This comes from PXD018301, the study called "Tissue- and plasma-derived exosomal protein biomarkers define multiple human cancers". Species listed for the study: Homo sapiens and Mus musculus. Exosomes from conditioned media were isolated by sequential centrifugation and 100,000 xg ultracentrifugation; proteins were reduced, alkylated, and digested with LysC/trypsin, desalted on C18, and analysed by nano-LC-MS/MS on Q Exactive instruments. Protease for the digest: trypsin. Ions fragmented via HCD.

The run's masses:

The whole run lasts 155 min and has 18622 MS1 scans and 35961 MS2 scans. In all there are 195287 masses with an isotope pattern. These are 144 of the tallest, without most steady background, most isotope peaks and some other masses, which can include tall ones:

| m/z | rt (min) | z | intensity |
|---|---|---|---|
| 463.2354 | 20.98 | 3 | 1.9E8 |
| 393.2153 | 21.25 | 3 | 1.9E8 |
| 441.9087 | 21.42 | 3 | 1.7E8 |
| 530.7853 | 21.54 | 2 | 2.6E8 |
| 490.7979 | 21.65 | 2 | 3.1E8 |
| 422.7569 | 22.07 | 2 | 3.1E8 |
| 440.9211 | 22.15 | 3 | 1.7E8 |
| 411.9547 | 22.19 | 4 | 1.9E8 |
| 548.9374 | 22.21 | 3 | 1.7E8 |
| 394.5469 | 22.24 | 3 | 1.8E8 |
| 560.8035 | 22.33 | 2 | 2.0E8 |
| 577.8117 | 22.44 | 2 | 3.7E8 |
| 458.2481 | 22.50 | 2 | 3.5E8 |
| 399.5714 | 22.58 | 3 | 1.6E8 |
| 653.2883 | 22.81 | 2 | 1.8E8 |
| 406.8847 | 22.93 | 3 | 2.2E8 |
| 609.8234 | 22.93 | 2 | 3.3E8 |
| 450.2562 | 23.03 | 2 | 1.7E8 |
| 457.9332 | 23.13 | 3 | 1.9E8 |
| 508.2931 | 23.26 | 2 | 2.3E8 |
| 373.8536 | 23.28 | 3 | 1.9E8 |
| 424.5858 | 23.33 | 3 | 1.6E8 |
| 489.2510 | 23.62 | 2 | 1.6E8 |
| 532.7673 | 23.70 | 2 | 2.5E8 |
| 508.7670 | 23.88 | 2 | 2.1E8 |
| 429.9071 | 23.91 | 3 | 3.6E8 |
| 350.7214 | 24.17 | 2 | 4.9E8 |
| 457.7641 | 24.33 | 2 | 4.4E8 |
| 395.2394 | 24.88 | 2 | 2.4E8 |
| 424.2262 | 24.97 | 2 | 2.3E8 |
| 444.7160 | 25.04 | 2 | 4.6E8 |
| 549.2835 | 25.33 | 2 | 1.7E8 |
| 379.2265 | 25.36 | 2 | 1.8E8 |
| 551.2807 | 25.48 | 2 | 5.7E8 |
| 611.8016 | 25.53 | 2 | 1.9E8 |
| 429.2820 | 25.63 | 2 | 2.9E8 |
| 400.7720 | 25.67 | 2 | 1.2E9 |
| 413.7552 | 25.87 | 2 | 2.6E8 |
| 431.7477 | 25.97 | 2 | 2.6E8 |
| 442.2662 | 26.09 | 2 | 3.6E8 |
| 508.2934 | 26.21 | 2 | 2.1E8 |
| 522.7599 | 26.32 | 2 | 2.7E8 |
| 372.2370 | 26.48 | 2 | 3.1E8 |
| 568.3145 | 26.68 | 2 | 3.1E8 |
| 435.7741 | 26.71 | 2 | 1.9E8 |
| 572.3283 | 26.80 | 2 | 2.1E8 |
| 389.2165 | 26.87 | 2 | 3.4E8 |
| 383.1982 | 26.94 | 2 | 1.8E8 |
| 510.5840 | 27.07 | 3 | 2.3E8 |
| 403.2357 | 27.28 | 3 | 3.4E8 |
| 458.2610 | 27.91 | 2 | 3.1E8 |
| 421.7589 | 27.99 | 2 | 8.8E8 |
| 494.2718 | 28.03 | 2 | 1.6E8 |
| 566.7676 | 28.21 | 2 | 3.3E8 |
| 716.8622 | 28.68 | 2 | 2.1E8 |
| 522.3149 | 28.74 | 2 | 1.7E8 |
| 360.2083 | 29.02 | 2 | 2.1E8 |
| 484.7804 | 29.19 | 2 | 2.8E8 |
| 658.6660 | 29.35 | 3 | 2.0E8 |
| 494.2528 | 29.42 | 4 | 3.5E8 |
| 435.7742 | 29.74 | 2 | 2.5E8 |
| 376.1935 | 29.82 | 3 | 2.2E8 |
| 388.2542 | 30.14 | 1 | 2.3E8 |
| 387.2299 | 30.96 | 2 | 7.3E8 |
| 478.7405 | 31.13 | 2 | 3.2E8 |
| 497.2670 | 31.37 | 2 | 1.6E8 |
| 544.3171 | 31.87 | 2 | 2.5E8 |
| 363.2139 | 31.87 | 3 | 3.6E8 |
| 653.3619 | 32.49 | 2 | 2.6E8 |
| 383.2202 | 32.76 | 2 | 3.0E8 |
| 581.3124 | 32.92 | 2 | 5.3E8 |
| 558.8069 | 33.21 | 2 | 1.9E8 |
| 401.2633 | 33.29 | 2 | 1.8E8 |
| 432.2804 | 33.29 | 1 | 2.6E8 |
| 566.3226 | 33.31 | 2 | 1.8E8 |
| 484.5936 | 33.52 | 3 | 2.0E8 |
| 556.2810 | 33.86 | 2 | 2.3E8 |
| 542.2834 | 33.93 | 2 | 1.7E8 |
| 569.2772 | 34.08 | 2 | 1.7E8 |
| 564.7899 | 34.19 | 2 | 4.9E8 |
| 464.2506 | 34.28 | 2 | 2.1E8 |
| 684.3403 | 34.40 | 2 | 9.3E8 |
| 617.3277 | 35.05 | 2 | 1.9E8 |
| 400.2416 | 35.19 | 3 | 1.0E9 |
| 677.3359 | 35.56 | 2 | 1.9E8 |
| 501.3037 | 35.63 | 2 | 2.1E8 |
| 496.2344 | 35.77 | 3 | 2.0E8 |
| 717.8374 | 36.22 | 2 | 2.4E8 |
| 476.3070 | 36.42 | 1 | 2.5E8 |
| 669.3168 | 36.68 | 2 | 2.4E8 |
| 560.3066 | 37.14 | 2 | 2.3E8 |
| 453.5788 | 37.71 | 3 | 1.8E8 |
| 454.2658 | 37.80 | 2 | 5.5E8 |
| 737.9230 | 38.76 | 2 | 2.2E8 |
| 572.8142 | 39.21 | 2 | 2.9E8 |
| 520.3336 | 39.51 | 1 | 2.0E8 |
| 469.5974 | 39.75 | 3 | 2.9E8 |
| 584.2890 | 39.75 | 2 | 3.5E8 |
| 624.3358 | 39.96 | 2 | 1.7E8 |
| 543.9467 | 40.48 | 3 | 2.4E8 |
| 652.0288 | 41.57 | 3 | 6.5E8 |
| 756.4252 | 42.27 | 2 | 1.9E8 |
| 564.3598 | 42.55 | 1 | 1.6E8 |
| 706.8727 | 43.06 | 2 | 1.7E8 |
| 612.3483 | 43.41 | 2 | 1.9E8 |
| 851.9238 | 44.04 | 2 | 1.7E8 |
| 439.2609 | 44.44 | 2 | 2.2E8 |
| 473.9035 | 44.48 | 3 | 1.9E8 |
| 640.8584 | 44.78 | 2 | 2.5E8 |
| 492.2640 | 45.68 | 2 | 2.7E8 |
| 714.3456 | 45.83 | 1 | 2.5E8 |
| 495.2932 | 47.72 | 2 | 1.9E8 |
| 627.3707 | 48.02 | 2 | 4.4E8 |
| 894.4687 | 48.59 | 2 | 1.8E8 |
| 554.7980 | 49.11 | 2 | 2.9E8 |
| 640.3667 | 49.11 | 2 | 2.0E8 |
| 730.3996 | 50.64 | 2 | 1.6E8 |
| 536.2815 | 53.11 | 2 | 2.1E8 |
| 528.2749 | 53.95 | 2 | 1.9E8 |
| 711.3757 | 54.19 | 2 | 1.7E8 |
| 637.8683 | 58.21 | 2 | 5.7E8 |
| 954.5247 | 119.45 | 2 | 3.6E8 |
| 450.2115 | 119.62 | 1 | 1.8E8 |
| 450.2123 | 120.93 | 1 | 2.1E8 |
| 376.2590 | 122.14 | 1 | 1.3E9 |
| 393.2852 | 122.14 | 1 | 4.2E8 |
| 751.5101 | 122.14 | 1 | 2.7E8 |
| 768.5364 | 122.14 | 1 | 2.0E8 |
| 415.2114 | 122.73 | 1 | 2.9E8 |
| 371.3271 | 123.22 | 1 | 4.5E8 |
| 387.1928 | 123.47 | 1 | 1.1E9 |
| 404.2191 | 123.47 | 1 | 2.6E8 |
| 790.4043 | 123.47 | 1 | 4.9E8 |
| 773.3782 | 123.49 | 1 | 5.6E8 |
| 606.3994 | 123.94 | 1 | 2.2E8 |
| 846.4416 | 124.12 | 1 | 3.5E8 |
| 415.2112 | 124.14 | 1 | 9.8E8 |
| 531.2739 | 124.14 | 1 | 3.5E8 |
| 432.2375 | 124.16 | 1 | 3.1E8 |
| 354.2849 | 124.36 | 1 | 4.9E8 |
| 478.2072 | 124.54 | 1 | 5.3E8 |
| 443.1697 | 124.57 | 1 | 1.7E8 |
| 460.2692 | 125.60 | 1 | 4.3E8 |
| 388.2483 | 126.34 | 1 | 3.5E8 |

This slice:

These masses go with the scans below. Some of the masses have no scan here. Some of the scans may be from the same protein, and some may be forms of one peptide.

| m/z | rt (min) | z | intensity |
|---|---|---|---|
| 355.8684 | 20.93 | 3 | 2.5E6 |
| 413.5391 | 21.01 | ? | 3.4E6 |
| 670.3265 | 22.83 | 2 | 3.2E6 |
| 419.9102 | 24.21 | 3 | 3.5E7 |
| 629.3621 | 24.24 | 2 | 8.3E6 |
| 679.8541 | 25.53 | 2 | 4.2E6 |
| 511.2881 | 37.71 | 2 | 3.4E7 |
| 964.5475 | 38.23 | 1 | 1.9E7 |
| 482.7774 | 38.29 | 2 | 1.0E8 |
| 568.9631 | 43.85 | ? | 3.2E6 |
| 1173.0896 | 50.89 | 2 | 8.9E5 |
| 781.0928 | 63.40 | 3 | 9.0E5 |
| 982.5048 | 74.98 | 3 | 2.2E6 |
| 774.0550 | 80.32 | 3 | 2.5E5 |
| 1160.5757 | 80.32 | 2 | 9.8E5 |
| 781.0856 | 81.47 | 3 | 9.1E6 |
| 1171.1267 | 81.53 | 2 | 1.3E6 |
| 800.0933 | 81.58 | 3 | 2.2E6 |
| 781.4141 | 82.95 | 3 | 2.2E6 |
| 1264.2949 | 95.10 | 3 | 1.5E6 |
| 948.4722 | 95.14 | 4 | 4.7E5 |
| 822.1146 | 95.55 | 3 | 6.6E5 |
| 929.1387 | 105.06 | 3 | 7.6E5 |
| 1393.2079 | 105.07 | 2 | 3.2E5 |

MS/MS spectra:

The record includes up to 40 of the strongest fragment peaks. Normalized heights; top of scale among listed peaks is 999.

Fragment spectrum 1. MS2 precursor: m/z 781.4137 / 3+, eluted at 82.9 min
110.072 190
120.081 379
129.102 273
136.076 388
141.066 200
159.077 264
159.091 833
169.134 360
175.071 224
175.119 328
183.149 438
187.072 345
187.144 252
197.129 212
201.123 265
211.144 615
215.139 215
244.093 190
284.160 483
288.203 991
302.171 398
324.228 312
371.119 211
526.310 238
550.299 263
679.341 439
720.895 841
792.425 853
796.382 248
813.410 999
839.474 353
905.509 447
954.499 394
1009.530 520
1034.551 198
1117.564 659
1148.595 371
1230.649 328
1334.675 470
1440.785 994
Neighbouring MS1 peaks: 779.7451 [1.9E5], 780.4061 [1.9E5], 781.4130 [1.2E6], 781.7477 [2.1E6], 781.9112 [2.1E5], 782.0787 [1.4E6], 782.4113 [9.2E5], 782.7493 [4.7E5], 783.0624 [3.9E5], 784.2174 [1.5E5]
Fragment matches: immonium H 110.072, immonium Y 136.076, a2 159.077, y1 175.119, b2 187.072, int. SLT-H2O 284.160, int. SLT 302.171, int. IPL 324.228, b4-H2O 371.119, y4 526.310, y12++ 720.895, y7 839.474, y8 954.499, y9 1117.564, y10 1230.649, y12 1440.785
Top candidate: ADN(deam)SVSLTIPLLYDAELHLTR
Chance of being right: 85%
Runners-up: something else (confidence 15%)
Source protein: Integrin alpha-2 (Itga2, Q62469)

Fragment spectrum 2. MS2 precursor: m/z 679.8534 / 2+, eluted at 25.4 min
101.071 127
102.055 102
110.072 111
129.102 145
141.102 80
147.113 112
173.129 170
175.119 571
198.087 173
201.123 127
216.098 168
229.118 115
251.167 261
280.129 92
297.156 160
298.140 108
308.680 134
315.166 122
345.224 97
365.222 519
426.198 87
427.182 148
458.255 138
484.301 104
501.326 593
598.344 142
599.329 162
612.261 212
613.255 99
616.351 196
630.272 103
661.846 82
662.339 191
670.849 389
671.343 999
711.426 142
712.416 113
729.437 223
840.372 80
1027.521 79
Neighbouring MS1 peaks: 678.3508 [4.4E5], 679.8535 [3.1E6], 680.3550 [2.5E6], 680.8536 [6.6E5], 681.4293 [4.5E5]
Fragment matches: none made
Top candidate: unknown

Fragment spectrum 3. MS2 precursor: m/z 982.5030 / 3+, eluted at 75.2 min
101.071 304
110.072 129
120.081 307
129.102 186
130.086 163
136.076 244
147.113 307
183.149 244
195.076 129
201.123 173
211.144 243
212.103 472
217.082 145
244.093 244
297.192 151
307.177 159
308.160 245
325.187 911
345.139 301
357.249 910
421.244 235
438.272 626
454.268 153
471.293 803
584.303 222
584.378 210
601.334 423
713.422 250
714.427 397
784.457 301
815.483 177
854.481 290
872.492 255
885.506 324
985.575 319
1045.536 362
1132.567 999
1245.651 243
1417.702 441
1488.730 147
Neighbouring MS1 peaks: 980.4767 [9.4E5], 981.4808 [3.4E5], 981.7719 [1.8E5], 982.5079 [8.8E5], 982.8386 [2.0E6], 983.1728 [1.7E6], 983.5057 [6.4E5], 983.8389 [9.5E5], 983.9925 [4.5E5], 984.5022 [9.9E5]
Fragment matches: immonium Q 101.071, y1-H2O 129.102, y1-NH3 130.086, immonium Y 136.076, y1 147.113, int. PL-CO 183.149, b2-NH3 195.076, int. IS 201.123, int. PL 211.144, b2 212.103, int. TD 217.082, int. DQ 244.093, a3 297.192, b3-H2O 307.177, b3-NH3 308.160, b3 325.187, int. QTD 345.139, y3 357.249, b4-NH3 421.244, b4 438.272, y4-NH3 454.268, y4 471.293, b5-NH3 584.303, y5 584.378, b5 601.334, y6 713.422, y7 784.457, b8-H2O 854.481, b8 872.492, y8 885.506, b9 985.575, y9 1045.536, y10 1132.567, y11 1245.651, y13 1417.702, y14 1488.730
Top candidate: NPLLYLTGIQTDQAGDISC(cam)TAEINPLK
Chance of being right: 99%
Runners-up: nothing close
Source protein: Integrin alpha-2 (Itga2, Q62469)

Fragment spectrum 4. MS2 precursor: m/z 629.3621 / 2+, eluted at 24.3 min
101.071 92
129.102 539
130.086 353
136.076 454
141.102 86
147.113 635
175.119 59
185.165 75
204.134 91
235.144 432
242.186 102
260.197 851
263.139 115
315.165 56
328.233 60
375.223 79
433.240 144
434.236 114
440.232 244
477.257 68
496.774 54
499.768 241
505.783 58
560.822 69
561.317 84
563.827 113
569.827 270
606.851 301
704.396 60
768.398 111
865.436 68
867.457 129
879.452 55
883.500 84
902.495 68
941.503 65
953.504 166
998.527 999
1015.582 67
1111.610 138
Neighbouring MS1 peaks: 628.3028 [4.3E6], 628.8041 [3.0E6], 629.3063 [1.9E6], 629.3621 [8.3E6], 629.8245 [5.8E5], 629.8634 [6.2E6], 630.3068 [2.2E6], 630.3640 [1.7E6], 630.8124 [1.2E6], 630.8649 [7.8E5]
Fragment matches: y1-H2O 129.102, y1-NH3 130.086, y1 147.113, y2-H2O 242.186, y2 260.197, y3 375.223, b7-H2O++ 433.240, b8++ 499.768, b7 883.500, y7 902.495, b8 998.527, y8 1015.582, b9 1111.610
Top candidate: ELIERLEDLK
Chance of being right: 90%
Runners-up: nothing close
Source protein: Calcium uniporter protein, mitochondrial (MCU, Q8NE86, Homo sapiens)

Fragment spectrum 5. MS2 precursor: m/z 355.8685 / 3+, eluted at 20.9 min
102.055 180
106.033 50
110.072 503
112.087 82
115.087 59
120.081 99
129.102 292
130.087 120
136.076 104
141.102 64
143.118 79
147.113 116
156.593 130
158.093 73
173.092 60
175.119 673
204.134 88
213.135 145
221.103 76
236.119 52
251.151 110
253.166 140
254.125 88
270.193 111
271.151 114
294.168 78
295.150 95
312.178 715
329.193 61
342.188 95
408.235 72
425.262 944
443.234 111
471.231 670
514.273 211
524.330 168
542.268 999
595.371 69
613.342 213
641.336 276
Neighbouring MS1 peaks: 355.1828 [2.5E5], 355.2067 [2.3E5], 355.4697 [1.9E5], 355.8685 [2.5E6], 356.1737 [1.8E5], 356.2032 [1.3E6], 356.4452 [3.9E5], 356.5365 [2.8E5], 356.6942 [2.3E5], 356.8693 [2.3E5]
Fragment matches: immonium E 102.055, immonium H 110.072, immonium R-NH3 112.087, y2++ 156.593, y1-NH3 158.093, y1 175.119, y3++ 213.135, b4++ 236.119, int. LH 251.151, b2-NH3 254.125, b2 271.151, y2-H2O 294.168, y2-NH3 295.150, y2 312.178, b3 342.188, y3-NH3 408.235, y3 425.262, a4 443.234, b4 471.231, a5 514.273, y4 524.330, b5 542.268, y5 595.371, a6 613.342, b6 641.336
Top candidate: NRAEAVLHR
Chance of being right: 99%
Runners-up: nothing close
Source protein: Ubiquitin-like modifier-activating enzyme 6 (Uba6, Q8C7R4)

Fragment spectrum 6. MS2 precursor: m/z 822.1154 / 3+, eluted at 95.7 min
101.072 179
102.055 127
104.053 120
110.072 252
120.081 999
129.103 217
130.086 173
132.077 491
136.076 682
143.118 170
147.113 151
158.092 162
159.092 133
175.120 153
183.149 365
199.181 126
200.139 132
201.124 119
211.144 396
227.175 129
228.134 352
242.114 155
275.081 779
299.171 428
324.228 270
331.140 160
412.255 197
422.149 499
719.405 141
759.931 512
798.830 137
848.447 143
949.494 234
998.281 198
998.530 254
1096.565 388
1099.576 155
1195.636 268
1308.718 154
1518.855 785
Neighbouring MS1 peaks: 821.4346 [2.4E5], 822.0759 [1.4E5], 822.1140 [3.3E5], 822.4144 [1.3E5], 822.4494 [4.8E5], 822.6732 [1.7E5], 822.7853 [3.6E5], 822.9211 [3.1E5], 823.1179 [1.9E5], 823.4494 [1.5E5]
Fragment matches: immonium E 102.055, immonium F 120.081, y1-H2O 129.103, y1-NH3 130.086, y1 147.113, int. IP-CO 183.149, int. II-CO 199.181, int. LN-CO 200.139, int. IP 211.144, int. II 227.175, int. LN 228.134, b2 275.081, int. NLA 299.171, int. IPI 324.228, int. LNLA 412.255, b3 422.149, y6 719.405, y13++ 759.931, y7 848.447, y8 949.494, y9 1096.565, y10 1195.636, y11 1308.718, y13 1518.855
Top candidate: NC(cam)FLNLAIPIIVFTETSEVRK
Chance of being right: 99%
Runners-up: nothing close
Source protein: Ubiquitin-like modifier-activating enzyme 6 (Uba6, Q8C7R4)

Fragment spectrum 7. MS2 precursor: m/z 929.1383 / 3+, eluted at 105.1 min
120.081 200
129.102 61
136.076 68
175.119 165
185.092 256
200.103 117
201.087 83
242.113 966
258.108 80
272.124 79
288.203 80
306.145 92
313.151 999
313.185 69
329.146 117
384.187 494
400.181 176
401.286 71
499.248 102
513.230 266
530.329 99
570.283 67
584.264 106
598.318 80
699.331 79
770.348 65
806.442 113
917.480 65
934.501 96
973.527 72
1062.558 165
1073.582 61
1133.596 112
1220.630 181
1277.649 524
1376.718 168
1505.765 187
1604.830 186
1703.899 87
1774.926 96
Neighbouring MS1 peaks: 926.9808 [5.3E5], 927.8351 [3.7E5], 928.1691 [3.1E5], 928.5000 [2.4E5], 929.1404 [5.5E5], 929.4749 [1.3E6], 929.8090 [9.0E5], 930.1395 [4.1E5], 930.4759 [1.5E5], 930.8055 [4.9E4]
Fragment matches: immonium F 120.081, y1 175.119, b2 185.092, int. AQ 200.103, int. AE 201.087, b3 242.113, int. EAG 258.108, int. AAE 272.124, y2 288.203, b4 313.151, int. AAVA 313.185, int. GAAE 329.146, b5 384.187, y3 401.286, b6 513.230, y4 530.329, b7 584.264, y6 806.442, y7-NH3 917.480, y7 934.501, y8 1062.558, y9 1133.596, y10 1220.630, y11 1277.649, y12 1376.718, y13 1505.765, y14 1604.830, y15 1703.899, y16 1774.926
Top candidate: (ac)-AAGAAEAGEAAVAVVEVGSAQQFEELLR
Chance of being right: 99%
Runners-up: nothing close
Source protein: Glutaredoxin-3 (Glrx3, Q9CQM9)

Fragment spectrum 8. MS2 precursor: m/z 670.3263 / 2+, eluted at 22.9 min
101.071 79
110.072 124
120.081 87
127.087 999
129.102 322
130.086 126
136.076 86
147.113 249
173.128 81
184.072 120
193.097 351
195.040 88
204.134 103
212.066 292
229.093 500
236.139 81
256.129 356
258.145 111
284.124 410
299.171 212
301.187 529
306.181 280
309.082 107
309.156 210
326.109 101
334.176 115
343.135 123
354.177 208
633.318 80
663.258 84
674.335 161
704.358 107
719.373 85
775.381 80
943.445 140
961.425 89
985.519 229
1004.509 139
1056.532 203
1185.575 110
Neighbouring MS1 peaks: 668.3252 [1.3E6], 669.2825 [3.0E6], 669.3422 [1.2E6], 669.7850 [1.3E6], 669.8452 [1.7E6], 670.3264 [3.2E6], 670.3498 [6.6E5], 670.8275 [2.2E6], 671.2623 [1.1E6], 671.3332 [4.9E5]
Fragment matches: immonium H 110.072, a1 127.087, y1-H2O 129.102, y1-NH3 130.086, y1 147.113, a2 256.129, y2-H2O 258.145, b2 284.124, y8 943.445, y9 1056.532, y10 1185.575
Top candidate: (cam)-PEINTSHLDEK
Chance of being right: 35%
Runners-up: something else (confidence 65%)
Source protein: Isopentenyl-diphosphate Delta-isomerase 1 (Idi1, P58044), if the peptide is right

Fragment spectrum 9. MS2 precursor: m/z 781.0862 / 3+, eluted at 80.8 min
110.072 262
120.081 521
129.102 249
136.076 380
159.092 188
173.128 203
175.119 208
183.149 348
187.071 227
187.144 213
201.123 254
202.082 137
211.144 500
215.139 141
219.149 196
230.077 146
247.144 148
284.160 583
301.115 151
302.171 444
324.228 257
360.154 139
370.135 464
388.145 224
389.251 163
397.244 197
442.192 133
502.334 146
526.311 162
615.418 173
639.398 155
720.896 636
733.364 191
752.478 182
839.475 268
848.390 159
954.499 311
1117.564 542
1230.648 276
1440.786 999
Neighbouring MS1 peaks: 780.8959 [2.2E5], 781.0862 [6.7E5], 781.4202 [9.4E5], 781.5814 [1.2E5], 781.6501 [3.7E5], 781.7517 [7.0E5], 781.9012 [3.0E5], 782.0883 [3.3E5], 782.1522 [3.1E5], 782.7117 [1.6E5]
Against scan 1, the neutral mass is about 0.98 Da lighter. The peaks in common include scan 1's y1, y4, y7, y8, y9, y10, y12 and y12++.
Fragment matches: immonium H 110.072, immonium Y 136.076, int. SL-CO 173.128, y1 175.119, int. IP-CO 183.149, b2 187.071, int. LT-CO 187.144, int. SL 201.123, int. NS 202.082, int. IP 211.144, int. LT 215.139, int. DN 230.077, int. SLT-H2O 284.160, b3 301.115, int. SLT 302.171, int. IPL 324.228, a4 360.154, b4-H2O 370.135, b4 388.145, y3 389.251, y4 526.311, y5 639.398, y12++ 720.896, y7 839.475, y8 954.499, y9 1117.564, y10 1230.648, y12 1440.786
Top candidate: ADNSVSLTIPLLYDAELHLTR
Chance of being right: 99%
Runners-up: nothing close
Source protein: Integrin alpha-2 (Itga2, Q62469)

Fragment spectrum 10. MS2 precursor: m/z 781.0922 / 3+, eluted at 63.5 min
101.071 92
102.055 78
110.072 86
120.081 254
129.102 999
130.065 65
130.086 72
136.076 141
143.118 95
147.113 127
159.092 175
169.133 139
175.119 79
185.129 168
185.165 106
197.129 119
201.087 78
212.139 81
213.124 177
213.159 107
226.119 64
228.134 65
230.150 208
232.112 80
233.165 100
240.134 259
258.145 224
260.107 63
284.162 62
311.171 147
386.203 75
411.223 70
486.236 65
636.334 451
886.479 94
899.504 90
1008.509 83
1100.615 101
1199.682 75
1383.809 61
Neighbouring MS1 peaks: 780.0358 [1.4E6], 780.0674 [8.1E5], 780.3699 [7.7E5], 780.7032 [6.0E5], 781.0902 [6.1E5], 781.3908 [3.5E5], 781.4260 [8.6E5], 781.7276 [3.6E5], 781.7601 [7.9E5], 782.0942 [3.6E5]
Fragment matches: immonium Q 101.071, immonium H 110.072, a1 129.102, y1-NH3 130.086, immonium Y 136.076, y1 147.113, int. PV-CO 169.133, int. AL 185.129, int. LV-CO 185.165, int. PV 197.129, int. LV 213.159, int. PQ 226.119, a2 230.150, b2-H2O 240.134, b2 258.145, int. PVS 284.162, b3-H2O 311.171, b4 386.203, y3 411.223, int. PVSMA 486.236, y5 636.334, y7 886.479, y16++ 899.504, y9 1100.615, y10 1199.682, y12 1383.809
Top candidate: (cam)-VTAGSAPVSMALVTIHIPQYTK
Chance of being right: 40%
Runners-up: something else (confidence 60%)
Source protein: Integrin alpha-2 (Itga2, Q62469), if the peptide is right

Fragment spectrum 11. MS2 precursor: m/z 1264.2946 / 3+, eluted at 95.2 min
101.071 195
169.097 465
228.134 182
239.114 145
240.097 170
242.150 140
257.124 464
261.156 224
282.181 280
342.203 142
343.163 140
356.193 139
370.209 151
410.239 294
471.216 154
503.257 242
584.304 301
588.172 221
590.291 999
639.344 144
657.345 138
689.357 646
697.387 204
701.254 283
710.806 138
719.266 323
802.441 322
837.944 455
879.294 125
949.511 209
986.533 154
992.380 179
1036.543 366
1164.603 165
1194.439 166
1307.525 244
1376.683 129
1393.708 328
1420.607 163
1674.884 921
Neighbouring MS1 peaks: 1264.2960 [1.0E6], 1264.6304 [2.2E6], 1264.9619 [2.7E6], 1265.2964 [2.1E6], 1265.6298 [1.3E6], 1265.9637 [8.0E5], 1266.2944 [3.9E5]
Fragment matches: immonium Q 101.071, int. PA 169.097, int. VQ 228.134, int. QL 242.150, int. QQ 257.124, y2 261.156, int. LPA 282.181, int. DLI 342.203, int. DVQ 343.163, int. VQQ 356.193, int. QQL 370.209, int. QLPA 410.239, int. DVQQ 471.216, y4 503.257, b6-H2O 588.172, y5 590.291, int. PAIQTQ 639.344, y6 689.357, b7-H2O 701.254, b7 719.266, y7 802.441, y15++ 837.944, b8 879.294, y8 949.511, b9 992.380, y9 1036.543, y10 1164.603, b11 1194.439, b12 1307.525, y12-NH3 1376.683, y12 1393.708, b13 1420.607, y15 1674.884
Top candidate: EC(cam)GSDGIC(cam)ISDLILDVQQLPAIQTQSFIVSNQNK
Chance of being right: 90%
Runners-up: nothing close
Source protein: Integrin alpha-2 (Itga2, Q62469)

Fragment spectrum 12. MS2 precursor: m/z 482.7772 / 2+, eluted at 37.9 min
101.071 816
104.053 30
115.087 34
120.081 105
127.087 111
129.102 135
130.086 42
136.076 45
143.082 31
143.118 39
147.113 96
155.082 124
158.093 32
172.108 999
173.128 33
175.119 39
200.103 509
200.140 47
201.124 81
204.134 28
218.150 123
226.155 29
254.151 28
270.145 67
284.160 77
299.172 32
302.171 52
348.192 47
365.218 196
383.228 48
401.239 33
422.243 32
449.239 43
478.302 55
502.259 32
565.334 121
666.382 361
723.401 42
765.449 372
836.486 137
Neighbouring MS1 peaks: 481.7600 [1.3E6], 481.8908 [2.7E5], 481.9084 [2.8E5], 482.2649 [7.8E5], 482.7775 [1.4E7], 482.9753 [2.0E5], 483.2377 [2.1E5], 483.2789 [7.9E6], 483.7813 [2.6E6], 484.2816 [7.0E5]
Fragment matches: a2 101.071, y1-H2O 129.102, y1-NH3 130.086, immonium Y 136.076, y1 147.113, a3 172.108, b3 200.103, b4 299.172, y6++ 383.228, y5 666.382, y6 765.449, y7 836.486
Top candidate: AGAVKDYIK
Chance of being right: 90%
Runners-up: nothing close
Source protein: DNA annealing helicase and endonuclease ZRANB3 (Zranb3, Q6NZP1)

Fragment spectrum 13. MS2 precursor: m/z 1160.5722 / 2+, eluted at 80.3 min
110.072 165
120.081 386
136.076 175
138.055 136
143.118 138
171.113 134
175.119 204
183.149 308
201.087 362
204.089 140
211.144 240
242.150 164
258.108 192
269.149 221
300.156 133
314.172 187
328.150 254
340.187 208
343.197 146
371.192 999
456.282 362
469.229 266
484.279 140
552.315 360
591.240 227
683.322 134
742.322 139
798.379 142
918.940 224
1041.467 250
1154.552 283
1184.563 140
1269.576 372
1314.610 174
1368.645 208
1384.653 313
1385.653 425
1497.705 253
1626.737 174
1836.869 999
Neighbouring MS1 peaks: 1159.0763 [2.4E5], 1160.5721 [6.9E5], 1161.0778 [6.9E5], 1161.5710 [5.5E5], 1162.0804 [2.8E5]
Fragment matches: immonium Y 136.076, int. LG-CO 143.118, int. LG 171.113, y1 175.119, int. IP-CO 183.149, b2 201.087, int. IP 211.144, int. ELG 300.156, b3 314.172, int. PLE 340.187, a4 343.197, b4 371.192, a5 456.282, int. PLEE 469.229, b5 484.279, y4 552.315, int. PLEEVD 683.322, y6 798.379, y15++ 918.940, y8 1041.467, y9 1154.552, y10 1269.576, y11 1368.645, y12 1497.705, y13 1626.737, y15 1836.869
Top candidate: AELGIPLEEVDLNEMDYLTR
Chance of being right: 99%
Runners-up: nothing close
Source protein: Isopentenyl-diphosphate Delta-isomerase 1 (Idi1, P58044)

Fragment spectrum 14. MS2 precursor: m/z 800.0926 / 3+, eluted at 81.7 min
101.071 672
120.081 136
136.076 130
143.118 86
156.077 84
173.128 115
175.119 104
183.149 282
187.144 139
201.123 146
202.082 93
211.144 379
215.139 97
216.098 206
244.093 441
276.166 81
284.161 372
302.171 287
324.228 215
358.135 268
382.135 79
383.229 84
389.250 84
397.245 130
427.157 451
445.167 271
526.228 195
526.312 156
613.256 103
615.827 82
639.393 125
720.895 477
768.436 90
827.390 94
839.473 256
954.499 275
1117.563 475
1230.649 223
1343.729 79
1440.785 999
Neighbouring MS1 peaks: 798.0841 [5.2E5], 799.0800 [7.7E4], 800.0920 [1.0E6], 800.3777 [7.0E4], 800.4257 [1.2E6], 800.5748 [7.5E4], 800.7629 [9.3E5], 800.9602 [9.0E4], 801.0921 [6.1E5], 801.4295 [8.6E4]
Against scan 9, this peptide measures about 57.02 Da heavier. Recurring here: scan 9's y4, y5, y7, y8, y9, y10, y12 and y12++. Moved by the same mass: that scan's b2 to 244.093, b3 to 358.135, b4 to 445.167.
Fragment matches: a1 101.071, immonium Y 136.076, int. SL-CO 173.128, y1 175.119, int. IP-CO 183.149, int. LT-CO 187.144, int. SL 201.123, int. NS 202.082, int. IP 211.144, int. LT 215.139, a2 216.098, b2 244.093, y2 276.166, int. SLT-H2O 284.161, int. SLT 302.171, int. IPL 324.228, b3 358.135, y3 389.250, b4-H2O 427.157, b4 445.167, b5-H2O 526.228, y4 526.312, b6-H2O 613.256, y10++ 615.827, y5 639.393, y12++ 720.895, y6 768.436, b8-H2O 827.390, y7 839.473, y8 954.499, y9 1117.563, y10 1230.649, y11 1343.729, y12 1440.785
Top candidate: (cam)-ADNSVSLTIPLLYDAELHLTR
Chance of being right: 70%
Runners-up: something else (confidence 30%)
Source protein: Integrin alpha-2 (Itga2, Q62469), if the peptide is right

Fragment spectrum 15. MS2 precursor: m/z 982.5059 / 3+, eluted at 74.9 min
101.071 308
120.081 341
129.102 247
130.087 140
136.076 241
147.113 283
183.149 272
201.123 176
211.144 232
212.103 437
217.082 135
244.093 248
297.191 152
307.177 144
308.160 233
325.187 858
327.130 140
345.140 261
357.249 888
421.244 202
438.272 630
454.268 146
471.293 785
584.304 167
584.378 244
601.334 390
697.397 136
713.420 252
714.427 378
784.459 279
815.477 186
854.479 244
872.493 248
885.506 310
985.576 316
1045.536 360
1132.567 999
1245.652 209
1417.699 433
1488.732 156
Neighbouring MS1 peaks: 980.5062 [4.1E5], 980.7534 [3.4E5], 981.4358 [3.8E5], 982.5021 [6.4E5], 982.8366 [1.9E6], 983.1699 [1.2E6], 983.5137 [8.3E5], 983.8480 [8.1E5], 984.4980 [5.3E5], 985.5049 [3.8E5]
Same precursor as scan 3 and at about the same time. The peaks in common include scan 3's y6, y7, y8, y9, y10, y11, y13 and y14.
Fragment matches: immonium Q 101.071, y1-H2O 129.102, y1-NH3 130.087, immonium Y 136.076, y1 147.113, int. PL-CO 183.149, int. IS 201.123, int. PL 211.144, b2 212.103, int. TD 217.082, int. DQ 244.093, a3 297.191, b3-H2O 307.177, b3-NH3 308.160, b3 325.187, int. QTD-H2O 327.130, int. QTD 345.140, y3 357.249, b4-NH3 421.244, b4 438.272, y4-NH3 454.268, y4 471.293, b5-NH3 584.304, y5 584.378, b5 601.334, b6-NH3 697.397, y6 713.420, b6 714.427, y7 784.459, b8-H2O 854.479, b8 872.493, y8 885.506, b9 985.576, y9 1045.536, y10 1132.567, y11 1245.652, y13 1417.699, y14 1488.732
Top candidate: NPLLYLTGIQTDQAGDISC(cam)TAEINPLK
Chance of being right: 99%
Runners-up: nothing close
Source protein: Integrin alpha-2 (Itga2, Q62469)

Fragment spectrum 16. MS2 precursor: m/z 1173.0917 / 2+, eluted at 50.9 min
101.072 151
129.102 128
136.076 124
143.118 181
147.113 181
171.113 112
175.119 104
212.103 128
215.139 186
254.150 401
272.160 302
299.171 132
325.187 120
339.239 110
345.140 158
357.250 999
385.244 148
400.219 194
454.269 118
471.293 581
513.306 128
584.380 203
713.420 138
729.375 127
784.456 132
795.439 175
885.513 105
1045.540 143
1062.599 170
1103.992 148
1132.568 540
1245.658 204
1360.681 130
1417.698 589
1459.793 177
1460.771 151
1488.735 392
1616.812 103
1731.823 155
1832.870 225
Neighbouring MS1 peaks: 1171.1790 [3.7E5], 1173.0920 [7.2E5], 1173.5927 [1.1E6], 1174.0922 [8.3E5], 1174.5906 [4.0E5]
Against scan 3, this peptide measures about 600.32 Da lighter. Shared peaks include that scan's y6, y7, y8, y9, y10, y11, y13 and y14.
Fragment matches: immonium Q 101.072, y1-H2O 129.102, int. GI-CO 143.118, y1 147.113, int. GI 171.113, int. NP 212.103, b2 215.139, b3-H2O 254.150, b3 272.160, int. GIQ 299.171, int. INP 325.187, y3-H2O 339.239, int. QTD 345.140, y3 357.250, b4 385.244, int. TGIQ 400.219, y4-NH3 454.269, y4 471.293, b5 513.306, y5 584.380, y6 713.420, b7 729.375, y7 784.456, y8 885.513, y9 1045.540, y10 1132.568, y11 1245.658, y12 1360.681, y13 1417.698, y14 1488.735, y15 1616.812, y16 1731.823, y17 1832.870
Top candidate: LTGIQTDQAGDISC(cam)TAEINPLK
Chance of being right: 99%
Runners-up: nothing close
Source protein: Integrin alpha-2 (Itga2, Q62469)

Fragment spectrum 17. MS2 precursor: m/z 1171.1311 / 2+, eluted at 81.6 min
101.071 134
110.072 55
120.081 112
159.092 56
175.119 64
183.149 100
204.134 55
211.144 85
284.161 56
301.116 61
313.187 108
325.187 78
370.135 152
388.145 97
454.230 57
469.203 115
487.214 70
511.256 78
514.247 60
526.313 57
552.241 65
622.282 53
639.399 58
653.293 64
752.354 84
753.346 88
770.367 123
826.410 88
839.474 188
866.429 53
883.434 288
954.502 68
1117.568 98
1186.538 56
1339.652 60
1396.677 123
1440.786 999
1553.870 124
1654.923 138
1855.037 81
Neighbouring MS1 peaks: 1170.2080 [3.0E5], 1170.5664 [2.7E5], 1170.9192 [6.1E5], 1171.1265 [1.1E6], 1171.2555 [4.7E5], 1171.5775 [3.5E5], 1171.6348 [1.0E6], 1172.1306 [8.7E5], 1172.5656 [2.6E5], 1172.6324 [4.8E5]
The same neutral mass as scan 9, in a different charge state. The peaks in common include that scan's b4, y1, y4, y5, y7, y8, y9 and y12.
Fragment matches: immonium H 110.072, y1 175.119, int. IP-CO 183.149, int. IP 211.144, b3 301.116, b4-H2O 370.135, b4 388.145, b5-H2O 469.203, b5 487.214, y4 526.313, y5 639.399, b8-H2O 770.367, y7 839.474, y8 954.502, y9 1117.568, y12 1440.786, y13 1553.870, y14 1654.923, y16 1855.037
Top candidate: ADNSVSLTIPLLYDAELHLTR
Chance of being right: 90%
Runners-up: nothing close
Source protein: Integrin alpha-2 (Itga2, Q62469)

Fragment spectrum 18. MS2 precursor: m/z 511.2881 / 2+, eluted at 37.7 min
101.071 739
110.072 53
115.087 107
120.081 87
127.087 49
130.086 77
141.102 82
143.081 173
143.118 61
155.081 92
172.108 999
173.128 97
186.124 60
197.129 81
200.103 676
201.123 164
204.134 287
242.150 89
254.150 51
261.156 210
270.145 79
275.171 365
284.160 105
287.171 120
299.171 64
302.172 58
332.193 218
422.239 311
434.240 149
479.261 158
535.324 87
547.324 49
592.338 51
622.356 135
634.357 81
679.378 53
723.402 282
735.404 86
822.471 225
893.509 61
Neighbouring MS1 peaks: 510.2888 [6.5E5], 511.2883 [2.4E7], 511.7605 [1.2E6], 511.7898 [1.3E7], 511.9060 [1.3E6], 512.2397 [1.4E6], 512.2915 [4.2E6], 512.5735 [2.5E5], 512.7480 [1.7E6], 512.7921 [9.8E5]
Fragment matches: a2 101.071, a3 172.108, y1-H2O 186.124, b3 200.103, y1 204.134, b4 299.171, y5 723.402, y6 822.471, y7 893.509
Top candidate: AGAVKDYIK(cam)
Chance of being right: 30%
Runners-up: something else (confidence 70%)
Source protein: DNA annealing helicase and endonuclease ZRANB3 (Zranb3, Q6NZP1), if the peptide is right

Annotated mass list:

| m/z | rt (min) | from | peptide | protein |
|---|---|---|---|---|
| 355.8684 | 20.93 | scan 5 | NRAEAVLHR | Uba6 |
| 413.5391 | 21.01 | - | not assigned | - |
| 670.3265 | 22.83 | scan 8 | (cam)-PEINTSHLDEK (only a guess) | Idi1, if the peptide is right |
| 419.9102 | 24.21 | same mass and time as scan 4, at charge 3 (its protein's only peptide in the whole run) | ELIERLEDLK | MCU (rests on one peptide) |
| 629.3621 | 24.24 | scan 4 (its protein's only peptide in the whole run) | ELIERLEDLK | MCU (rests on one peptide) |
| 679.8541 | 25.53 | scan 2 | not assigned | - |
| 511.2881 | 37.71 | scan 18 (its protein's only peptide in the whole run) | AGAVKDYIK(cam) (only a guess) | Zranb3, if the peptide is right (rests on one peptide) |
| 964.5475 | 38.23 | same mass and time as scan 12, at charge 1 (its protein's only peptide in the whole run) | AGAVKDYIK | Zranb3 (rests on one peptide) |
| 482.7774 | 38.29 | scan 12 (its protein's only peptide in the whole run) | AGAVKDYIK | Zranb3 (rests on one peptide) |
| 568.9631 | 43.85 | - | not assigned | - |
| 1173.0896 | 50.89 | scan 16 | LTGIQTDQAGDISC(cam)TAEINPLK | Itga2 |
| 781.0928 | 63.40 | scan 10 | (cam)-VTAGSAPVSMALVTIHIPQYTK (only a guess) | Itga2, if the peptide is right |
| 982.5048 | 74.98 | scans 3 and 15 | NPLLYLTGIQTDQAGDISC(cam)TAEINPLK | Itga2 |
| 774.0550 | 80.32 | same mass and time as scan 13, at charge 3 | AELGIPLEEVDLNEMDYLTR | Idi1 |
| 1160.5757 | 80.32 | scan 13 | AELGIPLEEVDLNEMDYLTR | Idi1 |
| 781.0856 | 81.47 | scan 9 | ADNSVSLTIPLLYDAELHLTR | Itga2 |
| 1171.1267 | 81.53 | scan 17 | ADNSVSLTIPLLYDAELHLTR | Itga2 |
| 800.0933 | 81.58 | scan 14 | (cam)-ADNSVSLTIPLLYDAELHLTR (uncertain) | Itga2, if the peptide is right |
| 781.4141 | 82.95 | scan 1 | ADN(deam)SVSLTIPLLYDAELHLTR | Itga2 |
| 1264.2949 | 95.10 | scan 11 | EC(cam)GSDGIC(cam)ISDLILDVQQLPAIQTQSFIVSNQNK | Itga2 |
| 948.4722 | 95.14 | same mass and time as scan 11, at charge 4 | EC(cam)GSDGIC(cam)ISDLILDVQQLPAIQTQSFIVSNQNK | Itga2 |
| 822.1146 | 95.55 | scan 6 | NC(cam)FLNLAIPIIVFTETSEVRK | Uba6 |
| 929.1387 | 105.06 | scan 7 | (ac)-AAGAAEAGEAAVAVVEVGSAQQFEELLR | Glrx3 |
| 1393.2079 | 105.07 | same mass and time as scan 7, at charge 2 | (ac)-AAGAAEAGEAAVAVVEVGSAQQFEELLR | Glrx3 |

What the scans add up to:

- Scans 1, 3, 9, 11, 15, 16 and 17: 4 peptides of Integrin alpha-2 (Itga2, Q62469). These scans cover residues 785-818, 919-939 and 998-1024 of its 1178 residues. Scans 10 and 14 may belong here too.
- Scans 5 and 6: 2 peptides of Ubiquitin-like modifier-activating enzyme 6 (Uba6, Q8C7R4). These scans cover residues 117-125 and 923-943 of its 1053 residues.